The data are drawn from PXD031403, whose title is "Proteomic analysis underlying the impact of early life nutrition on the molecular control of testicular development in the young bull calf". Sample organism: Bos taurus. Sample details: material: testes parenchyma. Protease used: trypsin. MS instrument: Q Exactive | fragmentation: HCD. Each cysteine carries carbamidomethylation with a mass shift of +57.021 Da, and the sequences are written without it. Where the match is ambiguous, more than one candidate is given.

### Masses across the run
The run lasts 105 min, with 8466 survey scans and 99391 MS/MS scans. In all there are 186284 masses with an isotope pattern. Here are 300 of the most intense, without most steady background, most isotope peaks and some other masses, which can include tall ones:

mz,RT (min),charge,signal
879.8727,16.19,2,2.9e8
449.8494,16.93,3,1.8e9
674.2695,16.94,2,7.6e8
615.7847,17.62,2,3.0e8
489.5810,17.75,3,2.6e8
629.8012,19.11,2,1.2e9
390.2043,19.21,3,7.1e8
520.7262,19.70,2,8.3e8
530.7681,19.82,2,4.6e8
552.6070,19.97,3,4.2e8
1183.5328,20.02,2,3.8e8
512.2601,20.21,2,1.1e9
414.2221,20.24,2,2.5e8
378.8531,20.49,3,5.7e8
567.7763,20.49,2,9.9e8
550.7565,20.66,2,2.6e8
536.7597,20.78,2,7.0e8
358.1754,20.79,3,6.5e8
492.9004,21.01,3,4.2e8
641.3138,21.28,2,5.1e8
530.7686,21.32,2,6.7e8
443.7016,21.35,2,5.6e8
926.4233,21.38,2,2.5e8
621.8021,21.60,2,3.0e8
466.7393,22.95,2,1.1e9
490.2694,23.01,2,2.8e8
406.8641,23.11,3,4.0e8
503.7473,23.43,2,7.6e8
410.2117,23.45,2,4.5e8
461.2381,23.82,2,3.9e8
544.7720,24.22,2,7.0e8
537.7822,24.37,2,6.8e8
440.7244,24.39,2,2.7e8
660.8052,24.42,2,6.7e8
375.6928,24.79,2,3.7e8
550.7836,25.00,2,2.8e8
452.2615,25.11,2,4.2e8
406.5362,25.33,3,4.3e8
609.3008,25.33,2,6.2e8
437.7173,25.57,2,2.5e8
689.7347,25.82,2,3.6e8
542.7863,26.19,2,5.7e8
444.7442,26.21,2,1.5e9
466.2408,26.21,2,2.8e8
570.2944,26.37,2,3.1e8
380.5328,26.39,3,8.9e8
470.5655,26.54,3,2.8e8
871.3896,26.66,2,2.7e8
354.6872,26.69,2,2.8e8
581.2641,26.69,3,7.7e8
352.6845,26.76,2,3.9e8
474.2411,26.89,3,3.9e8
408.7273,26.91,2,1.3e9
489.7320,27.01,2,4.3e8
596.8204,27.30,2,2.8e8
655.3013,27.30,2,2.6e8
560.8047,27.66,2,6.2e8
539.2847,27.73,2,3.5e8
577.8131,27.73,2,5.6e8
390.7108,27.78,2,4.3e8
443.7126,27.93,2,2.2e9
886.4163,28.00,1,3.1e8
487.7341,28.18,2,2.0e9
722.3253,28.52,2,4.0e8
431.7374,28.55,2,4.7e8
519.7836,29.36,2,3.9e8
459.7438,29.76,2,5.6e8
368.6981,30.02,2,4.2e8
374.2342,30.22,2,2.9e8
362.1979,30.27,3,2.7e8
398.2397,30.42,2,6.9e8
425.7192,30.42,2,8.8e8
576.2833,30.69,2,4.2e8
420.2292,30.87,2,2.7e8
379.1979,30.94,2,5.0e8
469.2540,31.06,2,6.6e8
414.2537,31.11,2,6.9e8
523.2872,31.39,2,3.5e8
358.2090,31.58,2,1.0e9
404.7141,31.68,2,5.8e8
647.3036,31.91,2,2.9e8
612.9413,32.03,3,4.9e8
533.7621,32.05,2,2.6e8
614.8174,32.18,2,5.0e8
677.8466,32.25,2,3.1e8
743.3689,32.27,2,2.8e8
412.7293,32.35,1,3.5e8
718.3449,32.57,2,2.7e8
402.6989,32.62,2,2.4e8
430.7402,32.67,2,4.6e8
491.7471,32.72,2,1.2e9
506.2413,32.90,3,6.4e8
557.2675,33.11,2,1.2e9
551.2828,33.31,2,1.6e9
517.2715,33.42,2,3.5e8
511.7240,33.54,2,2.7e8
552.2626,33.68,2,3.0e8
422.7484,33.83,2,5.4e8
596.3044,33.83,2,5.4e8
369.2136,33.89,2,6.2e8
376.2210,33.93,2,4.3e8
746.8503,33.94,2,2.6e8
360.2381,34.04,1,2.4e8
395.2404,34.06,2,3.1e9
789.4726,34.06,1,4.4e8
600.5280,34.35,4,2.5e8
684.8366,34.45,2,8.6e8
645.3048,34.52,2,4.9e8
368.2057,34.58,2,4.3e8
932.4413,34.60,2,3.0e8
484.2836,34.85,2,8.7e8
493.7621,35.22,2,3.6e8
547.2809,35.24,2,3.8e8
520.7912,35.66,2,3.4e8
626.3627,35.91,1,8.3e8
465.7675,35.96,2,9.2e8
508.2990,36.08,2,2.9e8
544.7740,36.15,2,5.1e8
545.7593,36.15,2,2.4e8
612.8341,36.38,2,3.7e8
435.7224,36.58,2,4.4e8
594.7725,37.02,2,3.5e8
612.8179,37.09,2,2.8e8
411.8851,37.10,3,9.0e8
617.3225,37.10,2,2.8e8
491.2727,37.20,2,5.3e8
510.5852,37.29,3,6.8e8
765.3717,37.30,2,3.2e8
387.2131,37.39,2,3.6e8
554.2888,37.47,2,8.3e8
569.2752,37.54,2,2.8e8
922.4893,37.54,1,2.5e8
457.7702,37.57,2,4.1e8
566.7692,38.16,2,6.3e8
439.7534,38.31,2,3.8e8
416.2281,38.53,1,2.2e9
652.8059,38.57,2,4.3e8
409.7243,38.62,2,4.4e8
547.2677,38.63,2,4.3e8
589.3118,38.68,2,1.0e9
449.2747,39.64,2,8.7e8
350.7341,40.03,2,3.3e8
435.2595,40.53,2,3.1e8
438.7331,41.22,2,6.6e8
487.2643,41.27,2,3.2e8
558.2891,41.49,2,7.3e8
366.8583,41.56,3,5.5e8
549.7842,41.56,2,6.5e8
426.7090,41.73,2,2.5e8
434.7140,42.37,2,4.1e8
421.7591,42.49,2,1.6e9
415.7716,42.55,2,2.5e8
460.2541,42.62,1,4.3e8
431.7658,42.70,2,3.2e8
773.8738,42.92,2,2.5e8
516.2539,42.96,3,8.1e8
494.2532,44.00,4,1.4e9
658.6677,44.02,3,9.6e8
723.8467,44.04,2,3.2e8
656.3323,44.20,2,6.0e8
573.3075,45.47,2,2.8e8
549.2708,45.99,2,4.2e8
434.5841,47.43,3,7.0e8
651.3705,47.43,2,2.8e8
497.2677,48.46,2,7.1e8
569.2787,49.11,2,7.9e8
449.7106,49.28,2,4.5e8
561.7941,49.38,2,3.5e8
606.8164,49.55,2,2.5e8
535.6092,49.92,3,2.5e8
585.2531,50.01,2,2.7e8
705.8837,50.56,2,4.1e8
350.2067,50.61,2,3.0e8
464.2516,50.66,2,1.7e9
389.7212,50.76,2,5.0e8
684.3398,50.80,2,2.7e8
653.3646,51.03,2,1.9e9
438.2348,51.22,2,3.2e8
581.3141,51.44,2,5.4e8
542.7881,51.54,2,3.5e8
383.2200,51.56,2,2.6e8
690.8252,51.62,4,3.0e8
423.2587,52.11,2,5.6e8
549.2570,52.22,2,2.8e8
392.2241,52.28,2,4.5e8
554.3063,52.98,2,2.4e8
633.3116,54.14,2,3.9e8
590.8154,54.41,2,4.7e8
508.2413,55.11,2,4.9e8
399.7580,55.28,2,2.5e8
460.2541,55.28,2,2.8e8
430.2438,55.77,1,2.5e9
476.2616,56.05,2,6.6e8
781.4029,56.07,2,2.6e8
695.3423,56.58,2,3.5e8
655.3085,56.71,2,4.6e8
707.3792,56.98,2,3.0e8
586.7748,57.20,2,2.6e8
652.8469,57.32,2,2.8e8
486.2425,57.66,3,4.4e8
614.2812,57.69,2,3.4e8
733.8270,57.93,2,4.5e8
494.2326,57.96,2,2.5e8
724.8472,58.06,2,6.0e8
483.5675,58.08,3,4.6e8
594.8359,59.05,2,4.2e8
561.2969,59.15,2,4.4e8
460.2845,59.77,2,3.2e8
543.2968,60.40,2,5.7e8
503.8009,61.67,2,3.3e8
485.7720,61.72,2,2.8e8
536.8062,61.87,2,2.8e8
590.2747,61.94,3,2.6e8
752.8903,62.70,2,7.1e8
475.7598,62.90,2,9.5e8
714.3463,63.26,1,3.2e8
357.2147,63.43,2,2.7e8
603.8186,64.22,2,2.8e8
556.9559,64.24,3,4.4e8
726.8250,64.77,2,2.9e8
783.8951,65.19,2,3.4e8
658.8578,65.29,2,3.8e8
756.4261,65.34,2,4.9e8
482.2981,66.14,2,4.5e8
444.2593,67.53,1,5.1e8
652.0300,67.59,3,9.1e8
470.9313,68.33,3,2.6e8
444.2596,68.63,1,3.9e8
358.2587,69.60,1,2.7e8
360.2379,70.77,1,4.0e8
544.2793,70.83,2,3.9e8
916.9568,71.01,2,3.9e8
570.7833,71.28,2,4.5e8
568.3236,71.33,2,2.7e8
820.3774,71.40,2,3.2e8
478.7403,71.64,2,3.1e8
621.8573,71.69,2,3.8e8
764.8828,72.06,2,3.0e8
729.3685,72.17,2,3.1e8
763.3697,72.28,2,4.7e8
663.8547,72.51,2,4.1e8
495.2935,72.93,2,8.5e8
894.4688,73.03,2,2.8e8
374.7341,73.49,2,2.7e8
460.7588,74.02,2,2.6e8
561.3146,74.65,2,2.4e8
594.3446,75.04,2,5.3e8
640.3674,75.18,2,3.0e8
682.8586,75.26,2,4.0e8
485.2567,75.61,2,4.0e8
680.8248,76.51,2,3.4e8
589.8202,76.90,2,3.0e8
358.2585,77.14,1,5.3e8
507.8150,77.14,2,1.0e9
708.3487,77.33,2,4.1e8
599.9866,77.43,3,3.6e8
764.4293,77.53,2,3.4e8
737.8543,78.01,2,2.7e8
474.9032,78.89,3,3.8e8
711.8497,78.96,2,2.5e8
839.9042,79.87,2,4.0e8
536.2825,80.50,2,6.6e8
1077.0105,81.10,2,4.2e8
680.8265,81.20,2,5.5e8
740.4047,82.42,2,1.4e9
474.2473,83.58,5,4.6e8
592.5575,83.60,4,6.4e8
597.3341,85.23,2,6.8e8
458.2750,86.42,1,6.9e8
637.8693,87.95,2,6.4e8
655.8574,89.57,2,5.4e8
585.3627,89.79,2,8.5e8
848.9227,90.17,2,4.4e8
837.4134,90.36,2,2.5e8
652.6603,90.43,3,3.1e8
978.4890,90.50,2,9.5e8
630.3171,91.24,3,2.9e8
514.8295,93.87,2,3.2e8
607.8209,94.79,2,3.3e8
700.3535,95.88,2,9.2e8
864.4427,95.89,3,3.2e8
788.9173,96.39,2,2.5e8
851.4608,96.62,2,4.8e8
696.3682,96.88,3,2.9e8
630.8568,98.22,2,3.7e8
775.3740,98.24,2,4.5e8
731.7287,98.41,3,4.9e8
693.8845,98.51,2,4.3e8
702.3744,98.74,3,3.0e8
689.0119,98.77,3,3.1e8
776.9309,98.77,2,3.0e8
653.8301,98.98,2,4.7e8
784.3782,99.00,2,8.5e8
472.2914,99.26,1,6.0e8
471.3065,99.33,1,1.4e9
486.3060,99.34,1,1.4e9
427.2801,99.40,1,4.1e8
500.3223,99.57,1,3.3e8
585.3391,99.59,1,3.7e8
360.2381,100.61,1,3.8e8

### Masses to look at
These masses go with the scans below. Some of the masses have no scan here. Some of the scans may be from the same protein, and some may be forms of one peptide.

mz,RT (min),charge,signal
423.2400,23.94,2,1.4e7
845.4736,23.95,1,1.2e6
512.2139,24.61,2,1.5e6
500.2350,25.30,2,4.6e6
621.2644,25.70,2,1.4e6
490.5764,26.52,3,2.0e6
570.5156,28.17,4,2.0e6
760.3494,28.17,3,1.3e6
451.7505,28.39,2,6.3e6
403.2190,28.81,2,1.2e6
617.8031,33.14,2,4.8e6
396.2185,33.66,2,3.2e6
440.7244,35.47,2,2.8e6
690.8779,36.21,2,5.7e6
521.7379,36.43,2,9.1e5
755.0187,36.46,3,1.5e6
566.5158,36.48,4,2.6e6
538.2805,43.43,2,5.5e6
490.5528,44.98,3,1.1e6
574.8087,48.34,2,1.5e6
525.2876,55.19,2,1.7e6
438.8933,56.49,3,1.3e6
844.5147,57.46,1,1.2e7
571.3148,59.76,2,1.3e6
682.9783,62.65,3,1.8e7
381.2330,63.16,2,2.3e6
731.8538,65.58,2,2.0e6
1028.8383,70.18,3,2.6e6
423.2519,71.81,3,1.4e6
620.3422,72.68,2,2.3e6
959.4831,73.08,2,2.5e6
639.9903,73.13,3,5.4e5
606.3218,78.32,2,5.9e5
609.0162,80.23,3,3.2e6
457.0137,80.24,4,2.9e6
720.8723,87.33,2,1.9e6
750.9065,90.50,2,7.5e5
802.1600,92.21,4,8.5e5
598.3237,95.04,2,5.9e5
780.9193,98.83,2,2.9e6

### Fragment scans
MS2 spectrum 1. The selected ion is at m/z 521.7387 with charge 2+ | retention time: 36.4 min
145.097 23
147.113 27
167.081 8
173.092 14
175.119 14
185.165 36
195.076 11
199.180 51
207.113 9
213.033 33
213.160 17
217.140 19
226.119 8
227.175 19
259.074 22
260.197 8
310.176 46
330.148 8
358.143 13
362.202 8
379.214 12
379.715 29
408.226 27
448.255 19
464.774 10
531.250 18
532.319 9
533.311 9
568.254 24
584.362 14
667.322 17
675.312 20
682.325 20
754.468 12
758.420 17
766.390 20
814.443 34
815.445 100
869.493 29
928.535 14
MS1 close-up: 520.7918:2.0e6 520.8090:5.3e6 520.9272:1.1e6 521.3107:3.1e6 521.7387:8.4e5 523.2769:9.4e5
Top hit: EM(ox)VVCFNK
Reliability: 0.99
Source protein: Delta(3,5)-Delta(2,4)-dienoyl-CoA isomerase, mitochondrial (ECH1, A0A3Q1LZE5)
Matched peaks:
147.113: y1
408.226: y3
568.254: y4
667.322: y5
766.390: y6
259.074: b2-H2O
358.143: b3-H2O

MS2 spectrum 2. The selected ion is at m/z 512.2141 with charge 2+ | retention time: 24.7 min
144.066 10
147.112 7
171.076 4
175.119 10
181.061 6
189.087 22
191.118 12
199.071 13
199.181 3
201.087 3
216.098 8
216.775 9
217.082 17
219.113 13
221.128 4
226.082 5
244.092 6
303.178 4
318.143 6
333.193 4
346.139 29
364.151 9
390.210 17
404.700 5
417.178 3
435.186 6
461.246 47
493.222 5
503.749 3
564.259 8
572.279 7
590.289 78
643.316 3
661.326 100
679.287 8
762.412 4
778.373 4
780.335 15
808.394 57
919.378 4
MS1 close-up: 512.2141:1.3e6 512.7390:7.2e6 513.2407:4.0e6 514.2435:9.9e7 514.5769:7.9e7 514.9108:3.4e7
Top hit: NETDACWK
Reliability: 0.90
Source protein: Nesprin-2 (SYNE2, F1MF78)
Matched peaks:
147.112: y1
333.193: y2
493.222: y3
564.259: y4
679.287: y5
780.335: y6
244.092: b2
226.082: b2-H2O
216.098: a2
Probably co-isolated: DTFAEASQR, charge 2, m/z 512.74; its peaks: y1 175.119, b2 217.082, y2 303.178, b3 364.151, y3 390.210, b4 435.186, y4 461.246, y5 590.289, y6 661.326, y7 808.394

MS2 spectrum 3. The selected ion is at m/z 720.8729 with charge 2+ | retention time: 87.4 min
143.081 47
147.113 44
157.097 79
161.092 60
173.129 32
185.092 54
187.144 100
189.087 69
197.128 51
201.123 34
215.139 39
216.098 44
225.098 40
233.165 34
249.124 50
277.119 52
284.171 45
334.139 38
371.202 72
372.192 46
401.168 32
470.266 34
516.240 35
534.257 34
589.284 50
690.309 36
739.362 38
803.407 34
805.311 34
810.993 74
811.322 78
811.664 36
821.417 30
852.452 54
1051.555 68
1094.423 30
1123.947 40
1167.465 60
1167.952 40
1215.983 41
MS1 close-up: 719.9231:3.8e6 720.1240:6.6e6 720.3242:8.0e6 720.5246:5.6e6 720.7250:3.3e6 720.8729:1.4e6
Top hit: EFLAQLETSFQK
Reliability: 0.90
Source protein: Nesprin-2 (SYNE2, F1MF78)
Matched peaks:
147.113: y1
739.362: y6
852.452: y7
1051.555: y9
277.119: b2
372.192: b3-H2O
249.124: a2

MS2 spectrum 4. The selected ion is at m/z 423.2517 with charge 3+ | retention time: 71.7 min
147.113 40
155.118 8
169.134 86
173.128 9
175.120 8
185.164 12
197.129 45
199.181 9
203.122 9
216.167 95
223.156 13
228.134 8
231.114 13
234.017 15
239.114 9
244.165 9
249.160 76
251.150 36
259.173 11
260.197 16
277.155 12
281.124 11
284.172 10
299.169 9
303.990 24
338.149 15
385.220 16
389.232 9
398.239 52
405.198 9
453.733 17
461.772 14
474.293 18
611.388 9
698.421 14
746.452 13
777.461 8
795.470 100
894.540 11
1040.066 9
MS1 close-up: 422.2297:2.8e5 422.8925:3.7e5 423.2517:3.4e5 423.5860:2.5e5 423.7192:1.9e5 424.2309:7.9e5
Top hit: LYPVPSLLTHK
Reliability: 0.99
Source protein: Pyruvate dehydrogenase phosphatase regulatory subunit, mitochondrial (PDPR, O46504)
Matched peaks:
147.113: y1
284.172: y2
385.220: y3
611.388: y5
698.421: y6
795.470: y7
398.239: y7 2+
894.540: y8
277.155: b2
777.461: y7-H2O
389.232: y7-H2O 2+
249.160: a2

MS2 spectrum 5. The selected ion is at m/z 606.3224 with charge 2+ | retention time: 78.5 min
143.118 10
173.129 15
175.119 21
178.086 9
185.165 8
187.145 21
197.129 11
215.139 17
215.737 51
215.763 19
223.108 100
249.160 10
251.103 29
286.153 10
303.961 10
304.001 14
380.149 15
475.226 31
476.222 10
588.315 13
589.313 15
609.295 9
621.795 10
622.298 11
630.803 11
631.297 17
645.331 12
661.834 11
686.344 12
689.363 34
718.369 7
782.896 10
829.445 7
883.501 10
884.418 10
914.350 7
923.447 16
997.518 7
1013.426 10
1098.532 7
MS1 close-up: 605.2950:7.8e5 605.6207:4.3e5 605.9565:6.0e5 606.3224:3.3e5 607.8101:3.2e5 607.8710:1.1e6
Top hit: ITLFQSLM(ox)DK
Reliability: 0.90
Source protein: Nesprin-2 (SYNE2, F1MF78)
Matched peaks:
609.295: y5
884.418: y7
997.518: y8
1098.532: y9
215.139: b2
197.129: b2-H2O
187.145: a2

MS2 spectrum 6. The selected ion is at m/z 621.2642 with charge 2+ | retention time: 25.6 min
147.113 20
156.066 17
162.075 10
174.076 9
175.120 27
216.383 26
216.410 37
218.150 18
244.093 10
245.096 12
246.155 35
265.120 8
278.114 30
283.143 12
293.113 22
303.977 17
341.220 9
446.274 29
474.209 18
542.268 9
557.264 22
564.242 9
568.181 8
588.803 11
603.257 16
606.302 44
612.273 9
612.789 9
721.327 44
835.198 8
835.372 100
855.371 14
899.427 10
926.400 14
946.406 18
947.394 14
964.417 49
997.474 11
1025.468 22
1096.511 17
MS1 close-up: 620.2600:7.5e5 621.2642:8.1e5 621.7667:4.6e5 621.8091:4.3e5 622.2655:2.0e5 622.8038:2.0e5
Top hit: GGYENDCSIAR
Reliability: 0.99
Source protein: Pyruvate dehydrogenase phosphatase regulatory subunit, mitochondrial (PDPR, O46504)
Matched peaks:
175.120: y1
246.155: y2
446.274: y4
606.302: y5
721.327: y6
835.372: y7
964.417: y8
564.242: y9 2+
278.114: b3
946.406: y8-H2O
947.394: y8-NH3
244.093: int. EN
265.120: int. YE-CO
293.113: int. YE

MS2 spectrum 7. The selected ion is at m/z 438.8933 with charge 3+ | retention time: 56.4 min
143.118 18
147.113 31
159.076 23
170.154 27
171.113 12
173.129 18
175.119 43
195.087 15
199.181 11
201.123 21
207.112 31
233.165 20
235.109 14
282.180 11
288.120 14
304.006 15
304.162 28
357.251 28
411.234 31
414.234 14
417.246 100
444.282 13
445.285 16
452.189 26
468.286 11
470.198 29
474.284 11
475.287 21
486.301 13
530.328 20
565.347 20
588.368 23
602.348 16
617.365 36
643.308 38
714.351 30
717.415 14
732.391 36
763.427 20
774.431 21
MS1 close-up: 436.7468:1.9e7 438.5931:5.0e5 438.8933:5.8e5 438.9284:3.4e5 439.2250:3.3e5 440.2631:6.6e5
Top hit: GHSTSIDSLLER
Reliability: 0.99
Source protein: Nesprin-2 (SYNE2, F1MF78)
Matched peaks:
175.119: y1
304.162: y2
417.246: y3
530.328: y4
617.365: y5
732.391: y6
195.087: b2
470.198: b5
414.234: y7-H2O 2+
452.189: b5-H2O

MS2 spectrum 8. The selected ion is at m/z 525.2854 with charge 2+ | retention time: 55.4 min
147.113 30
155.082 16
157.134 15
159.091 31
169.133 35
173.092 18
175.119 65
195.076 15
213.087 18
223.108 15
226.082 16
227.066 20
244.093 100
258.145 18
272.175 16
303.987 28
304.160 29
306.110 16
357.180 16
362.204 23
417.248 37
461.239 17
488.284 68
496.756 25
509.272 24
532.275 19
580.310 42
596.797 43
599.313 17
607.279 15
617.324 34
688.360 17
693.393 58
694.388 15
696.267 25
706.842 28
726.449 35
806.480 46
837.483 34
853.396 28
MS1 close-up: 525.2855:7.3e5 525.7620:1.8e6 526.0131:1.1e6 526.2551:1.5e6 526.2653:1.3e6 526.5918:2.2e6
Top hit: DQILAFSQK
Reliability: 0.99
Source protein: Carbonic anhydrase 4 (CA4, Q95323)
Matched peaks:
147.113: y1
362.204: y3
509.272: y4
580.310: y5
693.393: y6
806.480: y7
244.093: b2
357.180: b3
688.360: b6
258.145: y2-NH3
226.082: b2-H2O
227.066: b2-NH3

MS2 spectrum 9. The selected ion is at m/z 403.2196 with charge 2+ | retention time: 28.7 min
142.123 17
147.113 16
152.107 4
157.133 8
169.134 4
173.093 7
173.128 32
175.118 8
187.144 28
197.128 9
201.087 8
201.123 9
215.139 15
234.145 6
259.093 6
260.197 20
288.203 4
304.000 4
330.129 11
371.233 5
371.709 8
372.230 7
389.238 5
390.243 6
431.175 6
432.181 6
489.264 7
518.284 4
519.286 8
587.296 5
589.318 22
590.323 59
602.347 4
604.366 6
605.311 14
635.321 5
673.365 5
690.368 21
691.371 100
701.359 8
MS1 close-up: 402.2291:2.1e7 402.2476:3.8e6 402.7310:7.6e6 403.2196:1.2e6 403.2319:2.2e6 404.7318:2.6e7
Top hit: SLEELSK
Reliability: 0.95
Source protein: Calcium-transporting ATPase type 2C member 1 (ATP2C1, P57709)
Matched peaks:
147.113: y1
234.145: y2
605.311: y5
201.123: b2
587.296: y5-H2O
701.359: y6-NH3
173.128: a2

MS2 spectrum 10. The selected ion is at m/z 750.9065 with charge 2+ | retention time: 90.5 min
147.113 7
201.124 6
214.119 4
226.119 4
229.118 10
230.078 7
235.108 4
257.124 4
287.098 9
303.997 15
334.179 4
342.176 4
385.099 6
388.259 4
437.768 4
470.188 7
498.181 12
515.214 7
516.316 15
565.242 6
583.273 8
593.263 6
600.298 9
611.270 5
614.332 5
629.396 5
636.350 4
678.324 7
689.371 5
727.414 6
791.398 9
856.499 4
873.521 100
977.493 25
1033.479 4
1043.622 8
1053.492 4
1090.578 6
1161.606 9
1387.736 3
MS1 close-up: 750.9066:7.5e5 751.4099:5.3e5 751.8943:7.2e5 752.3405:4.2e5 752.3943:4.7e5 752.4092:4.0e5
Top hit: LDNDGLPFIGAQLK
Reliability: 0.99
Source protein: DNA-directed RNA polymerase subunit beta (POLR1B, A0AAF6DM82)
Matched peaks:
147.113: y1
388.259: y3
516.316: y5
629.396: y6
873.521: y8
1043.622: y10
1387.736: y13
229.118: b2
515.214: b5
856.499: y8-NH3
498.181: b5-NH3
611.270: b6-NH3
201.124: a2
230.078: int. DN
257.124: int. GAQ
287.098: int. NDG
614.332: int. PFIGAQ

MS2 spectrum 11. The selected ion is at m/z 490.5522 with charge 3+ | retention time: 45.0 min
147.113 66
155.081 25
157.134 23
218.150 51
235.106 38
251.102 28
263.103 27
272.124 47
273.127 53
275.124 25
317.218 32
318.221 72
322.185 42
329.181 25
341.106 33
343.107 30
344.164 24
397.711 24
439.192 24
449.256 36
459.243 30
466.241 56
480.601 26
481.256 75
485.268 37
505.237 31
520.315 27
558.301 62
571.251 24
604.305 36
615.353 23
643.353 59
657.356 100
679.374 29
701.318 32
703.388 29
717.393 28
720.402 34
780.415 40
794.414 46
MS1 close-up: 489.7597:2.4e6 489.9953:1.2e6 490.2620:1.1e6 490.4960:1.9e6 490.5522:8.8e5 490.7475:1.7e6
Top hit: DHSVMESLNYM(ox)K
Reliability: 0.75
Other contenders: DHSVM(ox)ESLNYMK 0.15
Source protein: Delta(3,5)-Delta(2,4)-dienoyl-CoA isomerase, mitochondrial (ECH1, A0A3Q1LZE5)
Matched peaks for the leading candidate:
147.113: y1
571.251: y4
439.192: b4

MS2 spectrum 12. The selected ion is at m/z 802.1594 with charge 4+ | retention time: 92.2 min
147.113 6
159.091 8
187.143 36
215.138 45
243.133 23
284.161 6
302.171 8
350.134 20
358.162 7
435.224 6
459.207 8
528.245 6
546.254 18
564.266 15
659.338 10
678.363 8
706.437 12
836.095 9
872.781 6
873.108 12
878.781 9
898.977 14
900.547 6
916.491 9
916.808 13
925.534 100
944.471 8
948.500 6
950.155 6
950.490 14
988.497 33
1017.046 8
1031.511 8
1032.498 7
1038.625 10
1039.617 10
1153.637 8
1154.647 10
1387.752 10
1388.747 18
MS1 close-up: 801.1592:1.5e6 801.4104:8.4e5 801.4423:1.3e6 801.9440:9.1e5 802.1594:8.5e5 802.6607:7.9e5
Top hit: IEDTLQMDVQHVSSQESLQHVLTAGLQAK
Reliability: 0.90
Source protein: Nesprin-2 (SYNE2, F1MF78)
Matched peaks:
147.113: y1
900.547: y9
898.977: y17 2+
948.500: y18 2+
1017.046: y19 2+
678.363: y19 3+
836.095: y23 3+
878.781: y24 3+
950.155: y26 3+
988.497: y27 3+
1031.511: y28 3+
243.133: b2
358.162: b3
459.207: b4
215.138: a2
950.490: y26 3+ isotope
Probably co-isolated: TISFDIPPQEILTK, charge 2, m/z 801.44; its peaks: b3 302.171, b5 564.266, y8 925.534, y10 1153.637, y12 1387.752

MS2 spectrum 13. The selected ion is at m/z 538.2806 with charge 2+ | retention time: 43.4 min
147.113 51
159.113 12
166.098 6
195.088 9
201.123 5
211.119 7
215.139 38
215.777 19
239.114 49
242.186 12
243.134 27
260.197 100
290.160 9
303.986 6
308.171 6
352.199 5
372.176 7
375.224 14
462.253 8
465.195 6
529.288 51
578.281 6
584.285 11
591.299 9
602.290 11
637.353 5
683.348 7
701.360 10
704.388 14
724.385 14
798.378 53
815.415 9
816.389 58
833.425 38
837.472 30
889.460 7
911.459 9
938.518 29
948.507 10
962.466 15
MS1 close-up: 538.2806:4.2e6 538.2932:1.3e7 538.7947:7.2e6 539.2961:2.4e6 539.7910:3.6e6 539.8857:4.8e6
Top hit: LEELESDIK
Reliability: 0.99
Source protein: Nesprin-2 (SYNE2, F1MF78)
Matched peaks:
147.113: y1
260.197: y2
375.224: y3
462.253: y4
591.299: y5
704.388: y6
833.425: y7
962.466: y8
243.134: b2
372.176: b3
242.186: y2-H2O
815.415: y7-H2O
215.139: a2
Probably co-isolated: HTLSYVDIK, charge 2, m/z 538.29; its peaks: b2 239.114, b3 352.199, b5 602.290, y5 637.353, b6 701.360, y6 724.385, b7 816.389, y7 837.472, y8 938.518

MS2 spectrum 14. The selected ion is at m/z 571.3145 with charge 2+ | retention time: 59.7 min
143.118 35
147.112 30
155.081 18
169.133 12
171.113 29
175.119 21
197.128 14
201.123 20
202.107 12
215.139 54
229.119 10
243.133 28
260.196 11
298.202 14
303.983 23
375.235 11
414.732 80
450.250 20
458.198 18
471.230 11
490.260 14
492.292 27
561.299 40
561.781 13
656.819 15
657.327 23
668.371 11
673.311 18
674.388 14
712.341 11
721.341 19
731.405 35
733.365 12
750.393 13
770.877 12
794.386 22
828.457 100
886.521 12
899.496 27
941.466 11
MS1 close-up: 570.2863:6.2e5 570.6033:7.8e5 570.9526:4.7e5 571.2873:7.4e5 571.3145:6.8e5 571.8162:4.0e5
Top hit: EIAPGIADSLR
Reliability: 0.99
Source protein: DNA-directed RNA polymerase subunit beta (POLR1B, A0AAF6DM82)
Matched peaks:
175.119: y1
375.235: y3
490.260: y4
561.299: y5
674.388: y6
731.405: y7
828.457: y8
414.732: y8 2+
899.496: y9
450.250: y9 2+
243.133: b2
215.139: a2
143.118: int. GI-CO
155.081: int. PG
171.113: int. GI
201.123: int. SL

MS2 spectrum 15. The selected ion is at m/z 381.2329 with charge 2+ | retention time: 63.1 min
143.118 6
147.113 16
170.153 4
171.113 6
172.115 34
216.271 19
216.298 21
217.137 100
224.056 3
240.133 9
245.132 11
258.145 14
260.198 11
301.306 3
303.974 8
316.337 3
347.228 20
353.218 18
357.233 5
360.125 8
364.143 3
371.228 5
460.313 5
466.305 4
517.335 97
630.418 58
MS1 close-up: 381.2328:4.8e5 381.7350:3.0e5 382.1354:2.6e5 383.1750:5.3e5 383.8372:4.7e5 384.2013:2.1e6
Top hit: MLGISIK
Reliability: 0.99
Source protein: Nesprin-2 (SYNE2, F1MF78)
Matched peaks:
147.113: y1
260.198: y2
347.228: y3
460.313: y4
517.335: y5
630.418: y6
245.132: b2
217.137: a2
143.118: int. LG-CO
171.113: int. LG
240.133: int. GIS-H2O
258.145: int. GIS
371.228: int. LGIS

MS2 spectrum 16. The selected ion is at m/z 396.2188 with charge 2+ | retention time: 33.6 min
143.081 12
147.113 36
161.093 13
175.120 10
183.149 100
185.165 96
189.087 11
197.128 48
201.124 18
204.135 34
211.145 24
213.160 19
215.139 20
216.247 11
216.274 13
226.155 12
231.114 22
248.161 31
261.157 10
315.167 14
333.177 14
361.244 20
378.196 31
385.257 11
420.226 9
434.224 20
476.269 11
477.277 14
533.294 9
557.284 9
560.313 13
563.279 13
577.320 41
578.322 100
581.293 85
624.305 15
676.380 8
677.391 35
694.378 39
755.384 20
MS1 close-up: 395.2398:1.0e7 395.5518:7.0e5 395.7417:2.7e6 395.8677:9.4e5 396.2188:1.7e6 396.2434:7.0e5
Top hit: PIFTEGK
Reliability: 0.99
Source protein: Pyruvate dehydrogenase phosphatase regulatory subunit, mitochondrial (PDPR, O46504)
Matched peaks:
147.113: y1
204.135: y2
333.177: y3
434.224: y4
581.293: y5
694.378: y6
211.145: b2
315.167: y3-H2O
563.279: y5-H2O
183.149: a2

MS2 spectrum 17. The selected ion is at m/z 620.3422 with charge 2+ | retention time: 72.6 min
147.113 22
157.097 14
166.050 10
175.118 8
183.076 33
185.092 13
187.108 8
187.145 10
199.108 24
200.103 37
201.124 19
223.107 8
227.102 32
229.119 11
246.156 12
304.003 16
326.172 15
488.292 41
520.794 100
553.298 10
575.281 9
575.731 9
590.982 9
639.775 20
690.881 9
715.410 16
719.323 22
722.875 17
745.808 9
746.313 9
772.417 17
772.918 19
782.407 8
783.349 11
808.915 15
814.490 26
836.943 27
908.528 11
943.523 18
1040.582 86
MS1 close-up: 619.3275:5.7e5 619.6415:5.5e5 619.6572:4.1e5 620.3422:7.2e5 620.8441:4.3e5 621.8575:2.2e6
Top hit: AQPEVNLPLMK
Reliability: 0.99
Source protein: Nesprin-2 (SYNE2, F1MF78)
Matched peaks:
147.113: y1
488.292: y4
715.410: y6
814.490: y7
943.523: y8
1040.582: y9
520.794: y9 2+
200.103: b2
183.076: b2-NH3
199.108: int. PE-CO
201.124: int. EV-CO
227.102: int. PE
229.119: int. EV
326.172: int. PEV
553.298: int. PEVNL

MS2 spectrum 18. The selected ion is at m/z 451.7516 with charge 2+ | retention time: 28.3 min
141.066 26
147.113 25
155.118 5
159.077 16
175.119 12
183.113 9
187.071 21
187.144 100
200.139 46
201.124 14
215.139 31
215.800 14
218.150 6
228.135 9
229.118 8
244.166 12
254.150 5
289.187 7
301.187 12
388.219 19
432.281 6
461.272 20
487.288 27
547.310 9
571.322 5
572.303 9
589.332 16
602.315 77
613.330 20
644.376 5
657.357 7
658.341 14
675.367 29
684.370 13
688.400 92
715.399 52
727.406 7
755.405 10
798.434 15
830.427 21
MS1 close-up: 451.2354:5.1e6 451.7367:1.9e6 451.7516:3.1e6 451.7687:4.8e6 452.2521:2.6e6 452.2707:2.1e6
Top hit: NIQDSVVK
Reliability: 0.99
Source protein: Nesprin-2 (SYNE2, F1MF78)
Matched peaks:
147.113: y1
432.281: y4
547.310: y5
675.367: y6
228.135: b2
657.357: y6-H2O
658.341: y6-NH3
200.139: a2

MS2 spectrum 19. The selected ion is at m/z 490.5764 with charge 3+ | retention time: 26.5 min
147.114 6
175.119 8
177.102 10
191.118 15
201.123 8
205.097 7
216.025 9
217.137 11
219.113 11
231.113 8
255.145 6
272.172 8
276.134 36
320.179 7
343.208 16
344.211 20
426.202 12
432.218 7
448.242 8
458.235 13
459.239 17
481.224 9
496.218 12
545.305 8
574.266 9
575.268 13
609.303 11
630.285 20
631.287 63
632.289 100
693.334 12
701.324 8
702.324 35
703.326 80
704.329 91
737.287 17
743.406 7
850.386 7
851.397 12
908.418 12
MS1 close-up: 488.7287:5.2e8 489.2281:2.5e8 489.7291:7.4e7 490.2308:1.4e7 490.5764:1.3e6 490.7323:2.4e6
Top hit: ALHAQGDPALSM(ox)SR
Reliability: 0.90
Source protein: Protein farnesyltransferase subunit beta (FNTB, P49355)
Matched peaks:
175.119: y1
205.097: y3 2+
496.218: y4
609.303: y5
693.334: b7
432.218: y4-CH4SO
545.305: y5-CH4SO

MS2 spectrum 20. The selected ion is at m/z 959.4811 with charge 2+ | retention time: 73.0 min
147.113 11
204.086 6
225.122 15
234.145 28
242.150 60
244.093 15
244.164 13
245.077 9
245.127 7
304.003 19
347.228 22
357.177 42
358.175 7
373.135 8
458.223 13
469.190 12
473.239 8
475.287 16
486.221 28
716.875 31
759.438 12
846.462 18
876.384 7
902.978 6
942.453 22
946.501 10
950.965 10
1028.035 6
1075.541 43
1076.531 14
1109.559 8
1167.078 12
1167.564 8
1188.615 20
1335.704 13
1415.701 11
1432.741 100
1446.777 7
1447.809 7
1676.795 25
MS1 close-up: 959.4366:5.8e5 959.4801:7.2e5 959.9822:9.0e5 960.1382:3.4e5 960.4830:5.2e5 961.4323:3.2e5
Top hit: LQDEPFLDNSGNIQLSK
Reliability: 0.99
Source protein: Nesprin-2 (SYNE2, F1MF78)
Matched peaks:
147.113: y1
234.145: y2
347.228: y3
475.287: y4
759.438: y7
846.462: y8
1075.541: y10
1188.615: y11
1432.741: y13
716.875: y13 2+
1676.795: y15
242.150: b2
357.177: b3
486.221: b4
1415.701: y13-NH3
225.122: b2-NH3
469.190: b4-NH3
458.223: a4
950.965: p-NH3 2+
244.093: int. QD
245.077: int. DE
245.127: int. PF
373.135: int. QDE
473.239: int. PFLD

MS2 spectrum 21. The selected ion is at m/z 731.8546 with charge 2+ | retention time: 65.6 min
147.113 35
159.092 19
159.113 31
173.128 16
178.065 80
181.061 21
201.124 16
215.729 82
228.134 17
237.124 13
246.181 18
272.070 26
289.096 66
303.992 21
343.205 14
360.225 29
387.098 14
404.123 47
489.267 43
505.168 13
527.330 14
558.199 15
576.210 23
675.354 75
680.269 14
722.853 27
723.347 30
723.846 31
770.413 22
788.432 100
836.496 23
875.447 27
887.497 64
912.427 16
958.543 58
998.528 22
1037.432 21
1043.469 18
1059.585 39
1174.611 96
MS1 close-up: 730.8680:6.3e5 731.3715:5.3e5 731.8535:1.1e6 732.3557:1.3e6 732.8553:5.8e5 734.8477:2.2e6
Top hit: CQDTAVLWENVK
Reliability: 0.99
Source protein: Nesprin-2 (SYNE2, F1MF78)
Matched peaks:
147.113: y1
246.181: y2
360.225: y3
489.267: y4
675.354: y5
788.432: y6
887.497: y7
958.543: y8
1059.585: y9
1174.611: y10
289.096: b2
404.123: b3
505.168: b4
576.210: b5
770.413: y6-H2O
272.070: b2-NH3
387.098: b3-NH3
558.199: b5-H2O
722.853: p-H2O 2+
723.347: p-NH3 2+
159.092: W immonium
723.846: p-NH3 2+ isotope

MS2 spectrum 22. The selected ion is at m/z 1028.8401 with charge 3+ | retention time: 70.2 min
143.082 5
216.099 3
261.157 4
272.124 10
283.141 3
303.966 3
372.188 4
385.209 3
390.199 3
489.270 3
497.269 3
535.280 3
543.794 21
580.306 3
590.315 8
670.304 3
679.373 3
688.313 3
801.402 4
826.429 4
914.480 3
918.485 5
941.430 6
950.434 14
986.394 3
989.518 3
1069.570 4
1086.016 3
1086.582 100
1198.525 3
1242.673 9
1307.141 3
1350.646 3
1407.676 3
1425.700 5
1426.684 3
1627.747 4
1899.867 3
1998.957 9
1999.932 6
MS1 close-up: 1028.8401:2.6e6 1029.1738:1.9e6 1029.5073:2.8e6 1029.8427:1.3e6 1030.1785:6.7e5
Top hit: AAELSSELLTDHSASDSQGVPANTLTVENK
Reliability: 0.99
Source protein: Nesprin-2 (SYNE2, F1MF78)
Matched peaks:
261.157: y2
390.199: y3
489.270: y4
590.315: y5
918.485: y8
989.518: y9
1086.582: y10
543.794: y10 2+
1242.673: y12
1086.016: y21 2+
1307.141: y25 2+
1350.646: y26 2+
143.082: b2
272.124: b3
385.209: b4
688.313: b7
801.402: b8
914.480: b9
1425.700: b14
1627.747: b16
1899.867: b19
950.434: b19 2+
1998.957: b20
372.188: y3-H2O
1069.570: y10-NH3
535.280: y10-NH3 2+
670.304: b7-H2O
1407.676: b14-H2O
941.430: b19-H2O 2+
216.099: int. SQ
283.141: int. PAN

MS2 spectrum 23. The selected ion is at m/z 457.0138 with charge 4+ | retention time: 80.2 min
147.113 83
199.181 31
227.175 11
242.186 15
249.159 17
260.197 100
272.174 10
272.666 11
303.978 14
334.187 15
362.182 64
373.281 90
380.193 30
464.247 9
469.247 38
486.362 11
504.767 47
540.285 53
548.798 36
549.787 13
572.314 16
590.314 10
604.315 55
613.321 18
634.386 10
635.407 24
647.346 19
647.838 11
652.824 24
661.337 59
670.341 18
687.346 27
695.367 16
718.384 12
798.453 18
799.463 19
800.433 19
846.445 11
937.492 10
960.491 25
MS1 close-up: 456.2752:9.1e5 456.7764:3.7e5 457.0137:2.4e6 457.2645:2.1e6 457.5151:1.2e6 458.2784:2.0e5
Top hit: ELHPLDLHAAQNIILK
Reliability: 0.90
Source protein: Nesprin-2 (SYNE2, F1MF78)
Matched peaks:
147.113: y1
260.197: y2
373.281: y3
486.362: y4
380.193: b3
613.321: b11 2+
670.341: b12 2+
242.186: y2-H2O
362.182: b3-H2O
572.314: b5-H2O
687.346: b6-H2O
800.433: b7-H2O
937.492: b8-H2O
469.247: b8-H2O 2+
504.767: b9-H2O 2+
540.285: b10-H2O 2+
604.315: b11-H2O 2+
661.337: b12-H2O 2+
199.181: int. II-CO
227.175: int. II
647.346: int. PLDLHA

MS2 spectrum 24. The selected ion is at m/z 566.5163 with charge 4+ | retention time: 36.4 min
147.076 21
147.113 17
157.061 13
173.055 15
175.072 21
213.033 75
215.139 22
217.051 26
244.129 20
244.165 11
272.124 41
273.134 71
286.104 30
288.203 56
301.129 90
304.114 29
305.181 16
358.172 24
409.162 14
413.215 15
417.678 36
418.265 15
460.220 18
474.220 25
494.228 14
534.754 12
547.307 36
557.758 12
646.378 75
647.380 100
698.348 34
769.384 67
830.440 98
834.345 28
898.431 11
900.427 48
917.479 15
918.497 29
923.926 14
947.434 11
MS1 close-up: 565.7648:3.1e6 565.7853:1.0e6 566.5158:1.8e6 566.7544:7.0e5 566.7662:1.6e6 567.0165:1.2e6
Top hit: SSELPENHNQNIMAGEVHEK
Reliability: 0.90
Source protein: Nesprin-2 (SYNE2, F1MF78)
Matched peaks:
147.113: y1
413.215: y3
698.348: y6
769.384: y7
900.427: y8
923.926: y16 2+
175.072: b2
304.114: b3
157.061: b2-H2O
286.104: b3-H2O
147.076: a2

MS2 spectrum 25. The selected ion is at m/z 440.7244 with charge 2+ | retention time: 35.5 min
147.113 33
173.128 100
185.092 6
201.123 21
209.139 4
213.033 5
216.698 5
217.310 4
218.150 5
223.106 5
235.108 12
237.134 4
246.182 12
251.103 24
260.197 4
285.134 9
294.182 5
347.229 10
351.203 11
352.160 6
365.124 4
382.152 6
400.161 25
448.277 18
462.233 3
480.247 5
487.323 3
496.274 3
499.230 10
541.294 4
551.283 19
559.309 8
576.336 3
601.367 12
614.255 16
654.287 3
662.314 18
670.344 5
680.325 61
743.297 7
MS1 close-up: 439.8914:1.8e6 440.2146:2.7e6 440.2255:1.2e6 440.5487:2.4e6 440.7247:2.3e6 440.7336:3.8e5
Top hit: SLEAEGFK
Reliability: 0.99
Source protein: Cysteine desulfurase (NFS1, A5PKG4)
Matched peaks:
147.113: y1
294.182: y2
351.203: y3
480.247: y4
551.283: y5
680.325: y6
201.123: b2
462.233: y4-H2O
662.314: y6-H2O
173.128: a2

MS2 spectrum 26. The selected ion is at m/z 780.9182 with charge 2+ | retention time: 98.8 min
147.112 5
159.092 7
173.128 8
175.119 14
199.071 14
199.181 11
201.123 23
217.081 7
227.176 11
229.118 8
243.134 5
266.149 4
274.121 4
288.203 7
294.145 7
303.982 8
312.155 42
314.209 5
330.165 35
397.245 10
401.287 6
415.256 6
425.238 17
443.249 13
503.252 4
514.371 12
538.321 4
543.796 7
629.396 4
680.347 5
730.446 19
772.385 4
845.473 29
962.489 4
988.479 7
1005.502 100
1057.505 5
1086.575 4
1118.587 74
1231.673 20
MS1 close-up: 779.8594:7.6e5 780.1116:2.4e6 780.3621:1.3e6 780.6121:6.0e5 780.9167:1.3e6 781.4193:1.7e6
Top hit: ESLLLCDTDLLLR
Reliability: 0.99
Source protein: Nesprin-2 (SYNE2, F1MF78)
Matched peaks:
175.119: y1
288.203: y2
401.287: y3
514.371: y4
629.396: y5
730.446: y6
845.473: y7
1005.502: y8
503.252: y8 2+
1118.587: y9
1231.673: y10
217.081: b2
330.165: b3
443.249: b4
988.479: y8-NH3
199.071: b2-H2O
312.155: b3-H2O
425.238: b4-H2O
538.321: b5-H2O
415.256: a4
173.128: int. SL-CO
199.181: int. LL-CO
201.123: int. SL
227.176: int. LL
229.118: int. DL
274.121: int. LC
314.209: int. SLL

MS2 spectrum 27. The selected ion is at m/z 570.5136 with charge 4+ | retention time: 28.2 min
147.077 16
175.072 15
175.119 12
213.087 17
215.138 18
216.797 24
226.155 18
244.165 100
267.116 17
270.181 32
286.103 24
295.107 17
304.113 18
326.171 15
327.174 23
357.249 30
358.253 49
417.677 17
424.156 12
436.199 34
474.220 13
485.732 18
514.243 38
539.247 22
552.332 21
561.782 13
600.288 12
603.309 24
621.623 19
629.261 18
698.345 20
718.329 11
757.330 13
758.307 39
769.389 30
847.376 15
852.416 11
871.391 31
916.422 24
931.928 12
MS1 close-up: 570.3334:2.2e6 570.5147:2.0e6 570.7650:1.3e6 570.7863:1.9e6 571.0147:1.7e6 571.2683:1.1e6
Compared with scan 24, this peptide measures about 15.99 Da heavier. The peaks in common include that scan's b2, b3, y6 and y7. Moved by the same mass, divided by the ion's charge: scan 24's y8 to 916.422, y16 2+ to 931.928.
Top hit: SSELPENHNQNIM(ox)AGEVHEK
Reliability: 0.90
Source protein: Nesprin-2 (SYNE2, F1MF78)
Matched peaks:
698.345: y6
769.389: y7
916.422: y8
931.928: y16 2+
621.623: y16 3+
175.072: b2
304.113: b3
514.243: b5
757.330: b7
286.103: b3-H2O
147.077: a2

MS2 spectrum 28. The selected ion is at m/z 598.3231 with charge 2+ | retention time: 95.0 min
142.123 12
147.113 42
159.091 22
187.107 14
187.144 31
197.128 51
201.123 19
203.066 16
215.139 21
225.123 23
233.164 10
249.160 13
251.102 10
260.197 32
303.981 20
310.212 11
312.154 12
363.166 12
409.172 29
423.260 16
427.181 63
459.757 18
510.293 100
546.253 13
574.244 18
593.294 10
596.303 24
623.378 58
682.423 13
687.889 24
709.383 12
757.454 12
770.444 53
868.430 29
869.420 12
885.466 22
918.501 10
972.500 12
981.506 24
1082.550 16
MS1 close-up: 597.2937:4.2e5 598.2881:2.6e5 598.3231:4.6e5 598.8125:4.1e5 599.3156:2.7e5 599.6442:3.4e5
Compared with scan 5, the neutral mass is about 16.00 Da lighter. Recurring here: scan 5's b2. Moved by the same mass: that scan's y5 to 593.294, y7 to 868.430, y8 to 981.506, y9 to 1082.550.
Top hit: ITLFQSLMDK
Reliability: 0.99
Source protein: Nesprin-2 (SYNE2, F1MF78)
Matched peaks:
147.113: y1
593.294: y5
868.430: y7
981.506: y8
1082.550: y9
215.139: b2
197.128: b2-H2O
310.212: b3-H2O
187.144: a2
363.166: int. FQS

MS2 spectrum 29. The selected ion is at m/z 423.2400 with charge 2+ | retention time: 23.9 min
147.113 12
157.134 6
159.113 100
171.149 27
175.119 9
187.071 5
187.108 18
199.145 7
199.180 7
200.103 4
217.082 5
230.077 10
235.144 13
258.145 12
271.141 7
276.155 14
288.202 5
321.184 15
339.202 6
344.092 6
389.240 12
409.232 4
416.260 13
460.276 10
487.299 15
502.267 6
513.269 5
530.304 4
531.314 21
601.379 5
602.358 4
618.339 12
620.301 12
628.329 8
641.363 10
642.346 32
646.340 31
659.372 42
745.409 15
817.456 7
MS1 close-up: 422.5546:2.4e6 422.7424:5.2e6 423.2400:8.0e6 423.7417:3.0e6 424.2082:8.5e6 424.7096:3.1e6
Top hit: SVQAAIEK
Reliability: 0.99
Source protein: Delta(3,5)-Delta(2,4)-dienoyl-CoA isomerase, mitochondrial (ECH1, A0A3Q1LZE5)
Matched peaks:
147.113: y1
276.155: y2
389.240: y3
460.276: y4
531.314: y5
659.372: y6
187.108: b2
258.145: y2-H2O
641.363: y6-H2O
642.346: y6-NH3
321.184: y6-H2O 2+
159.113: a2
200.103: int. QA
271.141: int. QAA

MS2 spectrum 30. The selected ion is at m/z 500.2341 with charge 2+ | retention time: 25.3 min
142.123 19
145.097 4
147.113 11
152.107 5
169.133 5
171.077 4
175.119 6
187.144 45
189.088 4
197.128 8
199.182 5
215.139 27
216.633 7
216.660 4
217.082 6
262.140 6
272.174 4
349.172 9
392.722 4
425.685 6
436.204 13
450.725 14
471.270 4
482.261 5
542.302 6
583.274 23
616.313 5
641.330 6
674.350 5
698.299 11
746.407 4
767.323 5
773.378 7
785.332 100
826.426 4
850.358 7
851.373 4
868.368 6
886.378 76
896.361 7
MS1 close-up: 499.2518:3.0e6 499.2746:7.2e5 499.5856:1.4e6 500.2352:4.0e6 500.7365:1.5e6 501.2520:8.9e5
Top hit: ITSDFSSDK
Reliability: 0.99
Source protein: Nesprin-2 (SYNE2, F1MF78)
Matched peaks:
147.113: y1
262.140: y2
349.172: y3
436.204: y4
583.274: y5
698.299: y6
785.332: y7
886.378: y8
215.139: b2
767.323: y7-H2O
868.368: y8-H2O
197.128: b2-H2O
187.144: a2
171.077: int. TS-H2O
189.088: int. TS

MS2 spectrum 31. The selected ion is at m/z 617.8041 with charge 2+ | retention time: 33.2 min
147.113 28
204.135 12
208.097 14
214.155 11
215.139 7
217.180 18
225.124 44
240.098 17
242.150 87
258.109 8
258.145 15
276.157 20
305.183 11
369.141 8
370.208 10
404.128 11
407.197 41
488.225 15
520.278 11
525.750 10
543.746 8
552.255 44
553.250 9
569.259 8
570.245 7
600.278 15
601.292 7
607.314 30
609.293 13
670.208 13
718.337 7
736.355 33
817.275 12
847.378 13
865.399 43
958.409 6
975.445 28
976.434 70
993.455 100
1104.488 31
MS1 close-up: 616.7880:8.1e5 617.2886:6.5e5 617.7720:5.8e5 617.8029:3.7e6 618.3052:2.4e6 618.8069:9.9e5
Top hit: LQQEESIMEK
Reliability: 0.99
Source protein: Nesprin-2 (SYNE2, F1MF78)
Matched peaks:
147.113: y1
276.157: y2
407.197: y3
520.278: y4
607.314: y5
736.355: y6
865.399: y7
993.455: y8
242.150: b2
370.208: b3
258.145: y2-H2O
718.337: y6-H2O
975.445: y8-H2O
976.434: y8-NH3
488.225: y8-H2O 2+
1104.488: y9-NH3
552.255: y9-H2O 2+
225.124: b2-NH3
214.155: a2
609.293: p-NH3 2+
240.098: int. QE-H2O
258.109: int. QE

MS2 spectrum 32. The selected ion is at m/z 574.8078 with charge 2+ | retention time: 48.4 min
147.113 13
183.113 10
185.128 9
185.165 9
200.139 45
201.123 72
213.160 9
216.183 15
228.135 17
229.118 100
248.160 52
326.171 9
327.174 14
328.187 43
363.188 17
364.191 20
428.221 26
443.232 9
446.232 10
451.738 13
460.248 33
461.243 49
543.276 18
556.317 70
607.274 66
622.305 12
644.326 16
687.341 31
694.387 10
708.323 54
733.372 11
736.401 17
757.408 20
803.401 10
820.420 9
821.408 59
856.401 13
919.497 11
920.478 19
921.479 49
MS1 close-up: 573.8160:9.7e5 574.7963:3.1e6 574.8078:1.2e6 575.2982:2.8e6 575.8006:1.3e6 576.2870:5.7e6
Top hit: NLGQSGNFALK
Reliability: 0.90
Source protein: Nesprin-2 (SYNE2, F1MF78)
Matched peaks:
147.113: y1
736.401: y7
921.479: y9
461.243: y9 2+
228.135: b2
200.139: a2
Probably co-isolated: DLVLTPEM(ox)SK, charge 2, m/z 574.80; its peaks: b2 229.118, b3 328.187, y5 607.274, y6 708.323, y7 821.408, y8 920.478

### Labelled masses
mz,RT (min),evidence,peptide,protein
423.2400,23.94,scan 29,SVQAAIEK,ECH1
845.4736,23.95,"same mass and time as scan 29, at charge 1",SVQAAIEK,ECH1
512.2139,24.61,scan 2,NETDACWK,SYNE2
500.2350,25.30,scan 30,ITSDFSSDK,SYNE2
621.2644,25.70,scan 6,GGYENDCSIAR,PDPR
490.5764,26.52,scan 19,ALHAQGDPALSM(ox)SR,FNTB
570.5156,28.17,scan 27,SSELPENHNQNIM(ox)AGEVHEK,SYNE2
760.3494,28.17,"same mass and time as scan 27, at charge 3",SSELPENHNQNIM(ox)AGEVHEK,SYNE2
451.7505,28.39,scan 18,NIQDSVVK,SYNE2
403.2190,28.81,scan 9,SLEELSK,ATP2C1
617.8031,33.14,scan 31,LQQEESIMEK,SYNE2
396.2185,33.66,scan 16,PIFTEGK,PDPR
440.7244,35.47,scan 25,SLEAEGFK,NFS1
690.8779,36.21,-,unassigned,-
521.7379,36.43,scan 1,EM(ox)VVCFNK,ECH1
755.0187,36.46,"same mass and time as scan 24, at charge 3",SSELPENHNQNIMAGEVHEK,SYNE2
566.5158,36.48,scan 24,SSELPENHNQNIMAGEVHEK,SYNE2
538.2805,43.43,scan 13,LEELESDIK,SYNE2
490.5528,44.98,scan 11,DHSVMESLNYM(ox)K (site uncertain),ECH1
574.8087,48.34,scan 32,NLGQSGNFALK,SYNE2
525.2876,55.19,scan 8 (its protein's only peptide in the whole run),DQILAFSQK,CA4 (rests on one peptide)
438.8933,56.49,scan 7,GHSTSIDSLLER,SYNE2
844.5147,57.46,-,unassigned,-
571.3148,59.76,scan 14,EIAPGIADSLR,POLR1B
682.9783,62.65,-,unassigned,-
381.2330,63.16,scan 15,MLGISIK,SYNE2
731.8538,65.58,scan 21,CQDTAVLWENVK,SYNE2
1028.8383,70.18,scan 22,AAELSSELLTDHSASDSQGVPANTLTVENK,SYNE2
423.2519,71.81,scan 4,LYPVPSLLTHK,PDPR
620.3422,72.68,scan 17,AQPEVNLPLMK,SYNE2
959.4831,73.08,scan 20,LQDEPFLDNSGNIQLSK,SYNE2
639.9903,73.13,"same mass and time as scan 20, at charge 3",LQDEPFLDNSGNIQLSK,SYNE2
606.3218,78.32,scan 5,ITLFQSLM(ox)DK,SYNE2
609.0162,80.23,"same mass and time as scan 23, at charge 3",ELHPLDLHAAQNIILK,SYNE2
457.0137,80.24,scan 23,ELHPLDLHAAQNIILK,SYNE2
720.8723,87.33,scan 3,EFLAQLETSFQK,SYNE2
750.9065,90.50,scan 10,LDNDGLPFIGAQLK,POLR1B
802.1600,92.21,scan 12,IEDTLQMDVQHVSSQESLQHVLTAGLQAK,SYNE2
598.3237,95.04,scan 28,ITLFQSLMDK,SYNE2
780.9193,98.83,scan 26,ESLLLCDTDLLLR,SYNE2

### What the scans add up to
- Scans 1, 11 and 29: 3 peptides of Delta(3,5)-Delta(2,4)-dienoyl-CoA isomerase, mitochondrial (ECH1, A0A3Q1LZE5). These scans cover residues 152-159, 348-359 and 374-381 of its 392 residues.
- Scans 2, 3, 5, 7, 12, 13, 15, 17, 18, 20, 21, 22, 23, 24, 26, 27, 28, 30, 31 and 32: 18 peptides of Nesprin-2 (SYNE2, F1MF78). These scans cover residues 427-436, 530-541, 665-692, 705-724, 791-819, 1101-1110, 1114-1125, 1144-1152, 1171-1178, 1187-1195, 1237-1249, 1270-1277, 1284-1310, 1341-1370, 1390-1396 and 1515-1526 of its 6920 residues.
- Scans 4, 6 and 16: 3 peptides of Pyruvate dehydrogenase phosphatase regulatory subunit, mitochondrial (PDPR, O46504). These scans cover residues 310-316, 569-579 and 854-864 of its 878 residues.
- Scans 10 and 14: 2 peptides of DNA-directed RNA polymerase subunit beta (POLR1B, A0AAF6DM82). These scans cover residues 598-608 and 836-849 of its 1164 residues.